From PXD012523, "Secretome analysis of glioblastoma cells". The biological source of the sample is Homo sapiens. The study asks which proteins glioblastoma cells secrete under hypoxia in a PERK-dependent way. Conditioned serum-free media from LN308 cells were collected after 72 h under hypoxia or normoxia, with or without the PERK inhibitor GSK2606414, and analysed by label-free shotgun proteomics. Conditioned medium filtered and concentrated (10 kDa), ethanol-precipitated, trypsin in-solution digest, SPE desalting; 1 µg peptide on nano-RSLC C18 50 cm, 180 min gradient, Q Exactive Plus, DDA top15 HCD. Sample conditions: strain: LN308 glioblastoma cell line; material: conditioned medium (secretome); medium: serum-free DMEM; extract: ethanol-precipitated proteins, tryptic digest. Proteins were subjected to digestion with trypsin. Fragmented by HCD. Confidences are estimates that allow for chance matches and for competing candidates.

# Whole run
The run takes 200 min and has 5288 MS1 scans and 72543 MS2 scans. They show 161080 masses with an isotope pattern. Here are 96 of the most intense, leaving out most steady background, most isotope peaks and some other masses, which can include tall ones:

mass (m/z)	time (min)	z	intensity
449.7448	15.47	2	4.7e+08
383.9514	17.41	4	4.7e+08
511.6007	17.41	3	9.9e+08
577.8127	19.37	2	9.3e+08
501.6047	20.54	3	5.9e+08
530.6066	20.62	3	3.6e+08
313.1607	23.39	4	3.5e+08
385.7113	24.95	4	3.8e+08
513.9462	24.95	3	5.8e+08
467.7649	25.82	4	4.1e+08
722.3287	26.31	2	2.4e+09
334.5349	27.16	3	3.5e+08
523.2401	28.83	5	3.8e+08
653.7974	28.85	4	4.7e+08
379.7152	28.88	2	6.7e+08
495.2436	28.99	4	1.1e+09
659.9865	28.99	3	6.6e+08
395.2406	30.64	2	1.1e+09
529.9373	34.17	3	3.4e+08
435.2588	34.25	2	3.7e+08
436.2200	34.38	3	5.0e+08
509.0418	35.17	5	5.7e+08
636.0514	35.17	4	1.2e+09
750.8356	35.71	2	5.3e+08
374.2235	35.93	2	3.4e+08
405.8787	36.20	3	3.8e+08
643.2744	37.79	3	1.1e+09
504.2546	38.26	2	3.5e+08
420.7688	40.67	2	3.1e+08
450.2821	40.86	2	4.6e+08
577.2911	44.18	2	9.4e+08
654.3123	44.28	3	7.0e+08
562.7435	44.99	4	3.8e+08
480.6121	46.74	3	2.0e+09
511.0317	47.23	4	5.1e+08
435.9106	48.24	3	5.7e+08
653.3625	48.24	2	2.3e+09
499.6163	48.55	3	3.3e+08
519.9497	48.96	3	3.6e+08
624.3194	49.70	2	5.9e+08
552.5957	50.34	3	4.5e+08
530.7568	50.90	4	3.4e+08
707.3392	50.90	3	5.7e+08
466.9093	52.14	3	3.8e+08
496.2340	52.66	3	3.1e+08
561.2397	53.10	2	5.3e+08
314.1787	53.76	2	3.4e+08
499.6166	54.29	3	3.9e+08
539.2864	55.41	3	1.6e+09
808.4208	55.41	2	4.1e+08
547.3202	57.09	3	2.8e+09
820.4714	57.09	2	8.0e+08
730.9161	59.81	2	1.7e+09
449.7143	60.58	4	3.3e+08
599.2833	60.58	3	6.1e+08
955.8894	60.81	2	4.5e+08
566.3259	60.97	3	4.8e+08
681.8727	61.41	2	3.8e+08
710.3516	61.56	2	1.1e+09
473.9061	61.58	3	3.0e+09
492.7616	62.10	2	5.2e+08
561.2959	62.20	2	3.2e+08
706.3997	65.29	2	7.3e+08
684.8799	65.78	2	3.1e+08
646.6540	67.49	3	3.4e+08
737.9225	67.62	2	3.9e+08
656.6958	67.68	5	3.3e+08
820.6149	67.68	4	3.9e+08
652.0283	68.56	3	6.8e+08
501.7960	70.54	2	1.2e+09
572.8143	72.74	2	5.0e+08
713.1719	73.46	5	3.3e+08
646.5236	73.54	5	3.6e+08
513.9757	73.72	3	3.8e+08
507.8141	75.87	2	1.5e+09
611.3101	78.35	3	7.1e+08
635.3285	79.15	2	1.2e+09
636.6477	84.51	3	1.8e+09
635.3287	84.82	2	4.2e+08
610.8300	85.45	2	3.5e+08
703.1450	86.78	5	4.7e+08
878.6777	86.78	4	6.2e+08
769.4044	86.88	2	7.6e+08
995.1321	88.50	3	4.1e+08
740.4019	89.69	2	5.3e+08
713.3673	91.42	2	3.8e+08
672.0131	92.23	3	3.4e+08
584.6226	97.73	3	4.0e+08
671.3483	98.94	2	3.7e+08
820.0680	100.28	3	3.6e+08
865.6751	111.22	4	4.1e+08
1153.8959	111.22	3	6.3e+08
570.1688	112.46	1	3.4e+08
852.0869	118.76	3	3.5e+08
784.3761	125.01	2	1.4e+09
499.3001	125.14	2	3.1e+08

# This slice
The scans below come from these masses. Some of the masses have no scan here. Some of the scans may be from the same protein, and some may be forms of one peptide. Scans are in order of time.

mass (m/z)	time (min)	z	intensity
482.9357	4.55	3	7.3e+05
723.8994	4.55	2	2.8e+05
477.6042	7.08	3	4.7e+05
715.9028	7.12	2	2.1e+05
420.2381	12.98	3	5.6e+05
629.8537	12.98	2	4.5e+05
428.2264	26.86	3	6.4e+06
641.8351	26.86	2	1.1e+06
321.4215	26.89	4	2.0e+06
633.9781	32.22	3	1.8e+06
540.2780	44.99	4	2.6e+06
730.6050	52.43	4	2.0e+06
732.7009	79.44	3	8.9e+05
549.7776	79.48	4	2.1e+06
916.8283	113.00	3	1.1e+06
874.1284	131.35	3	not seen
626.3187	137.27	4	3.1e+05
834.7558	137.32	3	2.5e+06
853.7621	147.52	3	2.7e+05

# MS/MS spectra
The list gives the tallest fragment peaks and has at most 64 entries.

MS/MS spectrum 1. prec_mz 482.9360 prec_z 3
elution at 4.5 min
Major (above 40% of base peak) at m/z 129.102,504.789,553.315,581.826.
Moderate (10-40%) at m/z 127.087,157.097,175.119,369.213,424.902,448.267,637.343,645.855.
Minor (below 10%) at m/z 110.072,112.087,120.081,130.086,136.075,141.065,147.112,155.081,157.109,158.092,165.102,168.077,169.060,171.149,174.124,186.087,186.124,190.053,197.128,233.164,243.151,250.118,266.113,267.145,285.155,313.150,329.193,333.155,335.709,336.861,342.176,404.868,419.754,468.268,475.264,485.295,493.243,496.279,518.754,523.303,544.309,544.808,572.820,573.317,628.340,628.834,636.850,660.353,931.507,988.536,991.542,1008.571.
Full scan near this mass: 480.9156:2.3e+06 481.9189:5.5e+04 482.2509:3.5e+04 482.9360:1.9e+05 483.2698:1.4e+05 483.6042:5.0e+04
Ranked matches:
- GVQGPP(ox)GPAGKPGRR 0.90
Protein: Collagen alpha-1(V) chain (COL5A1, P20908)
Peak labels: imm. R-NH3 = 112.087 | internal GP-CO = 127.087 | a2 = 129.102 | internal GP = 155.081 | b2 = 157.097 | y1-H2O = 157.109 | y1-NH3 = 158.092 | y1 = 175.119 | internal QG = 186.087 | internal GK = 186.124 | y4^2 = 243.151 | b3-H2O = 267.145 | b3 = 285.155 | y6^2 = 335.709 | b4 = 342.176 | y8^2 = 419.754 | y9^2 = 448.267 | y4-NH3 = 468.268 | y4 = 485.295 | internal PP(ox)GPAG = 493.243 | y10-NH3^2 = 496.279 | y10^2 = 504.789 | y11-NH3^2 = 544.808 | y11^2 = 553.315 | y12-NH3^2 = 573.317 | y12^2 = 581.826 | b14^2 = 636.850 | y13-NH3^2 = 637.343 | y13^2 = 645.855 | y10-NH3 = 991.542 | y10 = 1008.571

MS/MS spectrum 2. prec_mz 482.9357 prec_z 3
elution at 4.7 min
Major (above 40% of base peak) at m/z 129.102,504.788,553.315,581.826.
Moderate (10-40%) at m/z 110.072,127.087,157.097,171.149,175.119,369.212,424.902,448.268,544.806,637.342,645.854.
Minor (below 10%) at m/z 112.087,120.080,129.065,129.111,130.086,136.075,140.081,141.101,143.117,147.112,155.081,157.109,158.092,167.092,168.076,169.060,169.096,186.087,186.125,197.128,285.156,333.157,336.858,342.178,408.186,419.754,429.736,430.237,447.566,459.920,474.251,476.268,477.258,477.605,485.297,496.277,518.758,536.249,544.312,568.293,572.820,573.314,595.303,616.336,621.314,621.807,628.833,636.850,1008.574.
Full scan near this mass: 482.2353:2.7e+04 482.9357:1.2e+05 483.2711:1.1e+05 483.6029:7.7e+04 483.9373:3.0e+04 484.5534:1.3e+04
Same precursor as scan 1 and at about the same time. Recurring here: that scan's y4, y8^2, y9^2, y10, y10^2, y11^2, y12^2 and y13^2.
Ranked matches:
- GVQGPP(ox)GPAGKPGRR 0.90
Protein: Collagen alpha-1(V) chain (COL5A1, P20908)
Peak labels: imm. R-NH3 = 112.087 | internal GP-CO = 127.087 | internal AG = 129.065 | a2 = 129.102 | internal PA-CO = 141.101 | internal GP = 155.081 | b2 = 157.097 | y1-H2O = 157.109 | y1-NH3 = 158.092 | internal PA = 169.096 | y1 = 175.119 | internal QG = 186.087 | internal GK = 186.125 | b3 = 285.156 | b4 = 342.178 | y8^2 = 419.754 | y9^2 = 448.268 | precursor-NH3^3 = 477.258 | y4 = 485.297 | y10-NH3^2 = 496.277 | y10^2 = 504.788 | y11-NH3^2 = 544.806 | y11^2 = 553.315 | y12-NH3^2 = 573.314 | y12^2 = 581.826 | b14^2 = 636.850 | y13-NH3^2 = 637.342 | y13^2 = 645.854 | y10 = 1008.574

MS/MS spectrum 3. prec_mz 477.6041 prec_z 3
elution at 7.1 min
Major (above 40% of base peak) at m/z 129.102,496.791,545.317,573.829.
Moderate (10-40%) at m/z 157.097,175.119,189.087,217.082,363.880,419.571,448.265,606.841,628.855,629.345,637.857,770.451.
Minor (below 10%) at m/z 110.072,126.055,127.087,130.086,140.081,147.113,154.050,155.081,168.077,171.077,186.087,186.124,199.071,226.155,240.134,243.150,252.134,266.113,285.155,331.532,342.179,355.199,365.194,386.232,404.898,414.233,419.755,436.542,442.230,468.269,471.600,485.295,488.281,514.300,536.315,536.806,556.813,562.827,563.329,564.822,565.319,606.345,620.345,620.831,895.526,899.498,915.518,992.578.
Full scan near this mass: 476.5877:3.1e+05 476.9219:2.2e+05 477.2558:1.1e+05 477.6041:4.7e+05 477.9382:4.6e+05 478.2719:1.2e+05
Compared with scan 2, the neutral mass is about 15.99 Da lighter. Shared peaks include scan 2's b2, b3, b4, y1, y4, y8^2 and y9^2. Moved by the same mass, divided by the ion's charge: scan 2's b14^2 to 628.855, y10 to 992.578, y10^2 to 496.791, y11^2 to 545.317, y12^2 to 573.829.
Ranked matches:
- GVQGPPGPAGKPGRR 0.99
Protein: Collagen alpha-1(V) chain (COL5A1, P20908)
Peak labels: internal GP-CO = 127.087 | a2 = 129.102 | internal GP = 155.081 | b2 = 157.097 | y1 = 175.119 | internal QG = 186.087 | internal GK = 186.124 | internal KP = 226.155 | y4^2 = 243.150 | internal GPP = 252.134 | b3 = 285.155 | b4 = 342.179 | y8^2 = 419.755 | y9^2 = 448.265 | y4-NH3 = 468.269 | precursor-H2O^3 = 471.600 | y4 = 485.295 | y10-NH3^2 = 488.281 | y10^2 = 496.791 | y11-NH3^2 = 536.806 | y11^2 = 545.317 | y12-NH3^2 = 565.319 | y12^2 = 573.829 | b14^2 = 628.855 | y13-NH3^2 = 629.345 | y13^2 = 637.857 | y9 = 895.526 | y10 = 992.578

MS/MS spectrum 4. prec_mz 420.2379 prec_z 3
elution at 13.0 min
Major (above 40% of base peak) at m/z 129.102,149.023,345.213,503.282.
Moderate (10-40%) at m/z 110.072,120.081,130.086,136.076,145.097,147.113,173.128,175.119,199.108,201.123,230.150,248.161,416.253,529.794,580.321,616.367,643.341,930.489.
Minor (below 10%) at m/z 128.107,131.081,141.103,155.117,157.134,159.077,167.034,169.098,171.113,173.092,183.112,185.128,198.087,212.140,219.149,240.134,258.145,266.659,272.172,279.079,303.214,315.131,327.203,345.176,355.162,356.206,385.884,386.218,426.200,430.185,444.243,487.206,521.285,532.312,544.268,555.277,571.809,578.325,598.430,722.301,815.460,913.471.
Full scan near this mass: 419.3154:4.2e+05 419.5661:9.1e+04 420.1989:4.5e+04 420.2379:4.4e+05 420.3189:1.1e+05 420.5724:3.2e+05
Ranked matches:
- VTKDAQLSAPTK 0.99
Protein: Collagen alpha-1(V) chain (COL5A1, P20908)
Peak labels: y1-H2O = 129.102 | y1-NH3 = 130.086 | internal SA-CO = 131.081 | internal AP-CO = 141.103 | y1 = 147.113 | internal SA = 159.077 | internal AP = 169.098 | internal PT-CO = 171.113 | a2 = 173.128 | b2-H2O = 183.112 | internal PT = 199.108 | b2 = 201.123 | y2-H2O = 230.150 | y2 = 248.161 | b5^2 = 258.145 | internal DAQ = 315.131 | y3-H2O = 327.203 | internal TKD = 345.176 | y3 = 345.213 | y4 = 416.253 | b4 = 444.243 | y5 = 503.282 | y10-NH3^2 = 521.285 | y10^2 = 529.794 | y11-NH3^2 = 571.809 | y11^2 = 580.321 | y6 = 616.367 | b6 = 643.341 | y8 = 815.460 | y9-NH3 = 913.471 | y9 = 930.489

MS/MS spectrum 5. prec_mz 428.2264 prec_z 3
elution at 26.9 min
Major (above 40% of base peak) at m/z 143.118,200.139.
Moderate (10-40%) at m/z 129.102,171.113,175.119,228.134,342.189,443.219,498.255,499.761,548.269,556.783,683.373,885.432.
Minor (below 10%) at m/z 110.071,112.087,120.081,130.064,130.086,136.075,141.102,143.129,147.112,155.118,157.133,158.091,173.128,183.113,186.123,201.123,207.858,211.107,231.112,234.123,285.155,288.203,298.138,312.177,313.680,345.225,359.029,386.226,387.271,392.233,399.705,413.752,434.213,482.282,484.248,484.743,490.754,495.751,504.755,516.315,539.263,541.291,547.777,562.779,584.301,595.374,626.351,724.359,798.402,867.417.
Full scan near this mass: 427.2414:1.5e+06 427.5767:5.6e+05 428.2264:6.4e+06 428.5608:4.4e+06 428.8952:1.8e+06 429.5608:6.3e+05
Ranked matches:
- GINLSDGKWHR 0.99
Protein: Collagen alpha-1(V) chain (COL5A1, P20908)
Peak labels: imm. H = 110.071 | imm. R-NH3 = 112.087 | a2 = 143.118 | y1-NH3 = 158.091 | b2 = 171.113 | internal LS-CO = 173.128 | y1 = 175.119 | internal LS-H2O = 183.113 | internal GK = 186.123 | internal IN-CO = 200.139 | internal LS = 201.123 | internal IN = 228.134 | b3 = 285.155 | y2 = 312.177 | y4^2 = 313.680 | y5^2 = 342.189 | y6^2 = 399.705 | y7-H2O^2 = 434.213 | y7^2 = 443.219 | y8-H2O^2 = 490.754 | y3 = 498.255 | y8^2 = 499.761 | y9-H2O^2 = 547.777 | y9-NH3^2 = 548.269 | y9^2 = 556.783 | y4 = 626.351 | y5 = 683.373 | y6 = 798.402 | y7-H2O = 867.417 | y7 = 885.432

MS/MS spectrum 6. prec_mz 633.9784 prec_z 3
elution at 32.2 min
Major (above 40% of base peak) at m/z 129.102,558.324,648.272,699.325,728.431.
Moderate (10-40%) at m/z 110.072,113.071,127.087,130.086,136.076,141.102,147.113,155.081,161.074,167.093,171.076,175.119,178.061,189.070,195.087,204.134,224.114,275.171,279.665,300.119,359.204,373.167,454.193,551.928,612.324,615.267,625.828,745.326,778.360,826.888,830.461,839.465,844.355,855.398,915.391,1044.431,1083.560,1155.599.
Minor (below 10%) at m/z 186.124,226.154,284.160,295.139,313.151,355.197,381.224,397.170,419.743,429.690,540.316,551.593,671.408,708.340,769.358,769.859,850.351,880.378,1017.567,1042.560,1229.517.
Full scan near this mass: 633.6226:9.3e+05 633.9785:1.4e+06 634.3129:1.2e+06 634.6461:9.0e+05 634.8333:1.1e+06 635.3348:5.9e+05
Ranked matches:
- GHP(ox)GP(ox)P(ox)GPP(ox)GEQGLP(ox)GLAGK 0.70
Protein: Collagen alpha-1(V) chain (COL5A1, P20908), if the peptide is right
Peak labels: imm. H = 110.072 | internal GP-CO = 127.087 | y1-H2O = 129.102 | y1-NH3 = 130.086 | y1 = 147.113 | internal GP = 155.081 | a2 = 167.093 | internal P(ox)G = 171.076 | y2-H2O = 186.124 | b2 = 195.087 | y2 = 204.134 | y3 = 275.171 | y6^2 = 279.665 | internal GLP(ox) = 284.160 | internal P(ox)GE = 300.119 | internal P(ox)GLA = 355.197 | b8^2 = 373.167 | internal P(ox)GP(ox)P(ox) = 397.170 | b9^2 = 429.690 | internal P(ox)GP(ox)P(ox)G = 454.193 | y6 = 558.324 | b13^2 = 615.267 | b7 = 648.272 | y7 = 671.408 | y8 = 728.431 | b8 = 745.326 | y9-NH3 = 839.465 | b10 = 915.391 | y11 = 1042.560 | b11 = 1044.431 | y12 = 1155.599 | b13 = 1229.517

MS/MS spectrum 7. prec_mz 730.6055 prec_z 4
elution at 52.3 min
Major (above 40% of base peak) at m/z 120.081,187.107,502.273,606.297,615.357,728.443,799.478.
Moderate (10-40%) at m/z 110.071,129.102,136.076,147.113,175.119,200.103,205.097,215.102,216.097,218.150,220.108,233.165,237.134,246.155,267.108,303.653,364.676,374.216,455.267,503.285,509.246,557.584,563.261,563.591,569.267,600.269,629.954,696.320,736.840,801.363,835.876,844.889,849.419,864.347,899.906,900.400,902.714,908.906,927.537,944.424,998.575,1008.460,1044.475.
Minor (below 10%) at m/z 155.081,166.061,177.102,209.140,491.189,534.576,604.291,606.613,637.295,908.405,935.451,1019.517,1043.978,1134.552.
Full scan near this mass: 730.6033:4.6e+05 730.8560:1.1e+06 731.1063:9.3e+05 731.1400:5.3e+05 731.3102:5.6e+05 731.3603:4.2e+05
Ranked matches:
- FGGGGDAGSK(cam)GPM(ox)VSAQESQAQAILQQAR 0.15
- FGGGGDAGSKGPM(ox)VSAQE(cam)SQAQAILQQAR 0.05
- (cam)-FGGGGDAGSKGPM(ox)VSAQESQAQAILQQAR 0.05
Protein: Collagen alpha-1(V) chain (COL5A1, P20908), if the peptide is right
Peak labels for the first candidate: imm. F = 120.081 | y1 = 175.119 | a2 = 177.102 | b2 = 205.097 | internal AGS = 216.097 | y2 = 246.155 | y3 = 374.216 | b6 = 491.189 | y4 = 502.273 | y5 = 615.357 | y6 = 728.443 | y7 = 799.478 | y8 = 927.537 | y9 = 998.575

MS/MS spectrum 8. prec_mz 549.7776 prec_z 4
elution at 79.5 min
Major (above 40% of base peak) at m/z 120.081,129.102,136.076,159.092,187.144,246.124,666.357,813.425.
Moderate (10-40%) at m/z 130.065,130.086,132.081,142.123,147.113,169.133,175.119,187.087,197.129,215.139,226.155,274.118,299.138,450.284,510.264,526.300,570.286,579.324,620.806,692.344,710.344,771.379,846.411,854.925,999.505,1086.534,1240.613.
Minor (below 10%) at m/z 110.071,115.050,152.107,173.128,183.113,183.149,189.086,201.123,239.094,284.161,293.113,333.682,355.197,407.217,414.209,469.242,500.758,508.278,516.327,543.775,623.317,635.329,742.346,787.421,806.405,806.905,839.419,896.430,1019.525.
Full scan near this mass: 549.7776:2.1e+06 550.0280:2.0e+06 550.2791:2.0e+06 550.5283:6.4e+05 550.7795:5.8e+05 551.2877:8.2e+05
Ranked matches:
- ITSWPKENPGSWFSEFKR 0.99
Protein: Collagen alpha-1(V) chain (COL5A1, P20908)
Peak labels: imm. F = 120.081 | imm. W = 159.092 | y1 = 175.119 | a2 = 187.144 | internal TS = 189.086 | b2-H2O = 197.129 | b2 = 215.139 | internal PK = 226.155 | internal SW-CO = 246.124 | internal SW = 274.118 | b3-H2O = 284.161 | y5^2 = 333.682 | internal PKE = 355.197 | y6^2 = 407.217 | y10^3 = 414.209 | y3 = 450.284 | internal PKEN = 469.242 | y8^2 = 543.775 | y14^3 = 570.286 | y4 = 579.324 | y10^2 = 620.806 | internal PKENPG = 623.317 | y5 = 666.357 | b12^2 = 692.344 | y12^2 = 742.346 | y13^2 = 806.405 | y13^2 isotope = 806.905 | y6 = 813.425 | y14-NH3^2 = 846.411 | y14^2 = 854.925 | y7 = 999.505 | y8 = 1086.534 | y10 = 1240.613

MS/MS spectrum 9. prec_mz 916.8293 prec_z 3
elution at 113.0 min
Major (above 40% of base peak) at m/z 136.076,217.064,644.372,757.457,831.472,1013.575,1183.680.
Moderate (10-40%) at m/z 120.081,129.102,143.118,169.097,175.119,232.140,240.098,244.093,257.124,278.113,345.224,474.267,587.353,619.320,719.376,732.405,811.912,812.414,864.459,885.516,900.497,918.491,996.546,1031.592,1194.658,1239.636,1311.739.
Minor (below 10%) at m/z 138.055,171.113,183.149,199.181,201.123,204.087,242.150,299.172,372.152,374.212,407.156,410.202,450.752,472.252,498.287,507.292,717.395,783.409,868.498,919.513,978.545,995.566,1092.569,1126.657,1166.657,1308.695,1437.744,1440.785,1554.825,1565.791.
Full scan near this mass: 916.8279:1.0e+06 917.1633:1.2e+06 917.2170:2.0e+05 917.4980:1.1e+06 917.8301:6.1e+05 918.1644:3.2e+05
Ranked matches:
- KGSQAFLVSIYNEQGIQQIGLELGR 0.99
Protein: Collagen alpha-1(V) chain (COL5A1, P20908)
Peak labels: imm. F = 120.081 | imm. Y = 136.076 | internal GI-CO = 143.118 | b2-NH3 = 169.097 | internal GI = 171.113 | y1 = 175.119 | internal SI = 201.123 | y2 = 232.140 | internal IQ = 242.150 | internal NE = 244.093 | internal QQ = 257.124 | internal YN = 278.113 | internal QGI = 299.172 | y3 = 345.224 | internal NEQ = 372.152 | internal YNE = 407.156 | b9-H2O^2 = 450.752 | b5 = 472.252 | y4 = 474.267 | y9-H2O^2 = 498.287 | y9^2 = 507.292 | y5 = 587.353 | b6 = 619.320 | y6 = 644.372 | b13^2 = 719.376 | b7 = 732.405 | y7 = 757.457 | b14^2 = 783.409 | b15^2 = 811.912 | b15^2 isotope = 812.414 | b8 = 831.472 | y8-NH3 = 868.498 | y8 = 885.516 | b9-H2O = 900.497 | y9-H2O = 995.566 | y9-NH3 = 996.546 | y9 = 1013.575 | b10 = 1031.592 | y10 = 1126.657 | y11-NH3 = 1166.657 | y11 = 1183.680 | b11 = 1194.658 | b12 = 1308.695 | y12 = 1311.739 | b13 = 1437.744 | y13 = 1440.785 | y14 = 1554.825 | b14 = 1565.791

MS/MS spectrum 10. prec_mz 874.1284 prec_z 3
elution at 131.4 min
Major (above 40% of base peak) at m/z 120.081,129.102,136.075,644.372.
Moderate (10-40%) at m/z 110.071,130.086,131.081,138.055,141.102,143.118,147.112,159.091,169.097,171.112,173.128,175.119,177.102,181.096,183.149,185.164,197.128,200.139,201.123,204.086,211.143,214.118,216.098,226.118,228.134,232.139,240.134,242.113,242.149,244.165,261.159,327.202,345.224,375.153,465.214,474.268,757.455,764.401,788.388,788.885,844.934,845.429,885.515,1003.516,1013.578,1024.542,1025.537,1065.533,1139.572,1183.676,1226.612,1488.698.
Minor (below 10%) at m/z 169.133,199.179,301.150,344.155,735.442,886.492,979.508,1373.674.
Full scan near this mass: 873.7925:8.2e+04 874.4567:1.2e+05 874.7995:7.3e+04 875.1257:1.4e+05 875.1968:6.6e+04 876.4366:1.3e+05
Against scan 9, the neutral mass is about 128.10 Da lighter. Recurring here: scan 9's y2, y3, y4, y6, y7, y8, y9 and y11. Moved by the same mass: scan 9's b5 to 344.155 (b4 here).
Ranked matches:
- GSQAFLVSIYNEQGIQQIGLELGR 0.90
Protein: Collagen alpha-1(V) chain (COL5A1, P20908)
Peak labels: imm. F = 120.081 | imm. Y = 136.075 | y1 = 175.119 | y2 = 232.139 | b4 = 344.155 | y3 = 345.224 | y4 = 474.268 | y6 = 644.372 | y7 = 757.455 | y8 = 885.515 | y9 = 1013.578 | y11 = 1183.676

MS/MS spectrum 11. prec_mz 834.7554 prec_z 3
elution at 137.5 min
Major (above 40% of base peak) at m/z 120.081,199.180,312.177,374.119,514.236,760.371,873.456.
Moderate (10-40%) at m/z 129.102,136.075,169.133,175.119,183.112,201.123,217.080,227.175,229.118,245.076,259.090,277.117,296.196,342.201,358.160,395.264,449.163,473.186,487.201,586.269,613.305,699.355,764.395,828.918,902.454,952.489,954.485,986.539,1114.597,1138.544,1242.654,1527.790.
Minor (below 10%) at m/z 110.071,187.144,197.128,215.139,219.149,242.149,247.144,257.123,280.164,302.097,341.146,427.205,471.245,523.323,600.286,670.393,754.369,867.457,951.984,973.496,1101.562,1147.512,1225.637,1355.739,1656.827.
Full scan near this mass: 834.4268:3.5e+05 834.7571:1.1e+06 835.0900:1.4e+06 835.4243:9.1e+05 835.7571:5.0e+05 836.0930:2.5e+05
Ranked matches:
- ILDEEVFEGDIQQLLFVSDHR 0.99
Protein: Collagen alpha-1(V) chain (COL5A1, P20908)
Peak labels: imm. H = 110.071 | imm. F = 120.081 | y1 = 175.119 | a2 = 199.180 | internal LD-CO = 201.123 | internal DE-CO = 217.080 | internal VF-CO = 219.149 | b2 = 227.175 | internal LD = 229.118 | internal IQ = 242.149 | internal DE = 245.076 | internal VF = 247.144 | internal QQ = 257.123 | internal EE = 259.090 | internal FE = 277.117 | internal EGD = 302.097 | y2 = 312.177 | b3 = 342.201 | internal LDE = 358.160 | internal DEE = 374.119 | y3 = 427.205 | internal FEGD = 449.163 | b4 = 471.245 | internal DEEV = 473.186 | internal LDEE = 487.201 | y4 = 514.236 | b5 = 600.286 | y5 = 613.305 | b6 = 699.355 | y6 = 760.371 | y13^2 = 764.395 | y14^2 = 828.918 | y7 = 873.456 | y15^2 = 902.454 | y16^2 = 951.984 | y16^2 isotope = 952.489 | y8 = 986.539 | y9 = 1114.597 | y19^2 = 1138.544 | b10 = 1147.512 | y10-NH3 = 1225.637 | y10 = 1242.654 | y11 = 1355.739 | y13 = 1527.790 | y14 = 1656.827

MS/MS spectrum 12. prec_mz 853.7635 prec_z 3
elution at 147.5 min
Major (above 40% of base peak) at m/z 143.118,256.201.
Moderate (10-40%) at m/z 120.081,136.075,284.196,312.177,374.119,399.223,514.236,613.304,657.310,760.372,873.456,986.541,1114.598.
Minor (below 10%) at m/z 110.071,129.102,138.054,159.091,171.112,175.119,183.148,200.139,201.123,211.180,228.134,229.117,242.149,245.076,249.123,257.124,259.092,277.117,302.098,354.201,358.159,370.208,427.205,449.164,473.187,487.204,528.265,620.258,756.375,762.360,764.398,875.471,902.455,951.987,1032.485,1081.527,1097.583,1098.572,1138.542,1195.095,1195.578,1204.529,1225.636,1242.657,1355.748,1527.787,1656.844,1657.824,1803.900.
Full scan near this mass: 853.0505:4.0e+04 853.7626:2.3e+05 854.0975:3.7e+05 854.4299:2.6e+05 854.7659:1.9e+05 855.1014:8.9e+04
Against scan 11, the neutral mass is about 57.02 Da heavier. Shared peaks include scan 11's y10, y11, y13, y13^2, y14, y15^2, y16^2 and y19^2. Moved by the same mass: that scan's b2 to 284.196, b3 to 399.223, b4 to 528.265, b5 to 657.310, b6 to 756.375.
Ranked matches:
- (cam)-ILDEEVFEGDIQQLLFVSDHR 0.90
Protein: Collagen alpha-1(V) chain (COL5A1, P20908)
Peak labels: imm. H = 110.071 | imm. F = 120.081 | a1 = 143.118 | b1 = 171.112 | y1 = 175.119 | internal LD-CO = 201.123 | internal LD = 229.117 | internal IQ = 242.149 | internal DE = 245.076 | internal FE-CO = 249.123 | a2 = 256.201 | internal QQ = 257.124 | internal EE = 259.092 | internal FE = 277.117 | b2 = 284.196 | internal EGD = 302.098 | y2 = 312.177 | internal LDE = 358.159 | internal IQQ = 370.208 | internal DEE = 374.119 | b3 = 399.223 | y3 = 427.205 | internal FEGD = 449.164 | internal DEEV = 473.187 | internal LDEE = 487.204 | y4 = 514.236 | b4 = 528.265 | y5 = 613.304 | b5 = 657.310 | b6 = 756.375 | y6 = 760.372 | y13^2 = 764.398 | y7 = 873.456 | y15^2 = 902.455 | y16^2 = 951.987 | y8 = 986.541 | b8 = 1032.485 | y9 = 1114.598 | y19^2 = 1138.542 | y20^2 = 1195.095 | b10 = 1204.529 | y10-NH3 = 1225.636 | y10 = 1242.657 | y11 = 1355.748 | y13 = 1527.787 | y14 = 1656.844 | y15 = 1803.900

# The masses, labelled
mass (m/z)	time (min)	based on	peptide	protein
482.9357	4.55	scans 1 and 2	GVQGPP(ox)GPAGKPGRR	COL5A1
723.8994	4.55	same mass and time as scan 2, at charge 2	GVQGPP(ox)GPAGKPGRR	COL5A1
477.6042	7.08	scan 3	GVQGPPGPAGKPGRR	COL5A1
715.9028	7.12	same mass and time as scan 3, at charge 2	GVQGPPGPAGKPGRR	COL5A1
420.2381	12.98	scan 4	VTKDAQLSAPTK	COL5A1
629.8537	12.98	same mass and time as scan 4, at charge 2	VTKDAQLSAPTK	COL5A1
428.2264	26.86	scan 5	GINLSDGKWHR	COL5A1
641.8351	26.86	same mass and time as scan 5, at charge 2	GINLSDGKWHR	COL5A1
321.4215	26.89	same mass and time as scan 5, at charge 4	GINLSDGKWHR	COL5A1
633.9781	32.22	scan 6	GHP(ox)GP(ox)P(ox)GPP(ox)GEQGLP(ox)GLAGK (uncertain)	COL5A1, if the peptide is right
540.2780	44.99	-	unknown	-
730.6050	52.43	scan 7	FGGGGDAGSK(cam)GPM(ox)VSAQESQAQAILQQAR (only a guess)	COL5A1, if the peptide is right
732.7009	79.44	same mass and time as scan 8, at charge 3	ITSWPKENPGSWFSEFKR	COL5A1
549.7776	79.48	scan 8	ITSWPKENPGSWFSEFKR	COL5A1
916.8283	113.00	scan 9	KGSQAFLVSIYNEQGIQQIGLELGR	COL5A1
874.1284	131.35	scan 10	GSQAFLVSIYNEQGIQQIGLELGR	COL5A1
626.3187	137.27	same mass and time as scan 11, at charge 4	ILDEEVFEGDIQQLLFVSDHR	COL5A1
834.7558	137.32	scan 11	ILDEEVFEGDIQQLLFVSDHR	COL5A1
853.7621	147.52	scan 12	(cam)-ILDEEVFEGDIQQLLFVSDHR	COL5A1

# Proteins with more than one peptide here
- Scans 1, 2, 3, 4, 5, 8, 9, 10, 11 and 12: 7 peptides of Collagen alpha-1(V) chain (COL5A1, P20908). These scans cover residues 77-88, 110-134, 157-167, 211-231, 595-609 and 1692-1709 of its 1838 residues. Scans 6 and 7 may belong here too.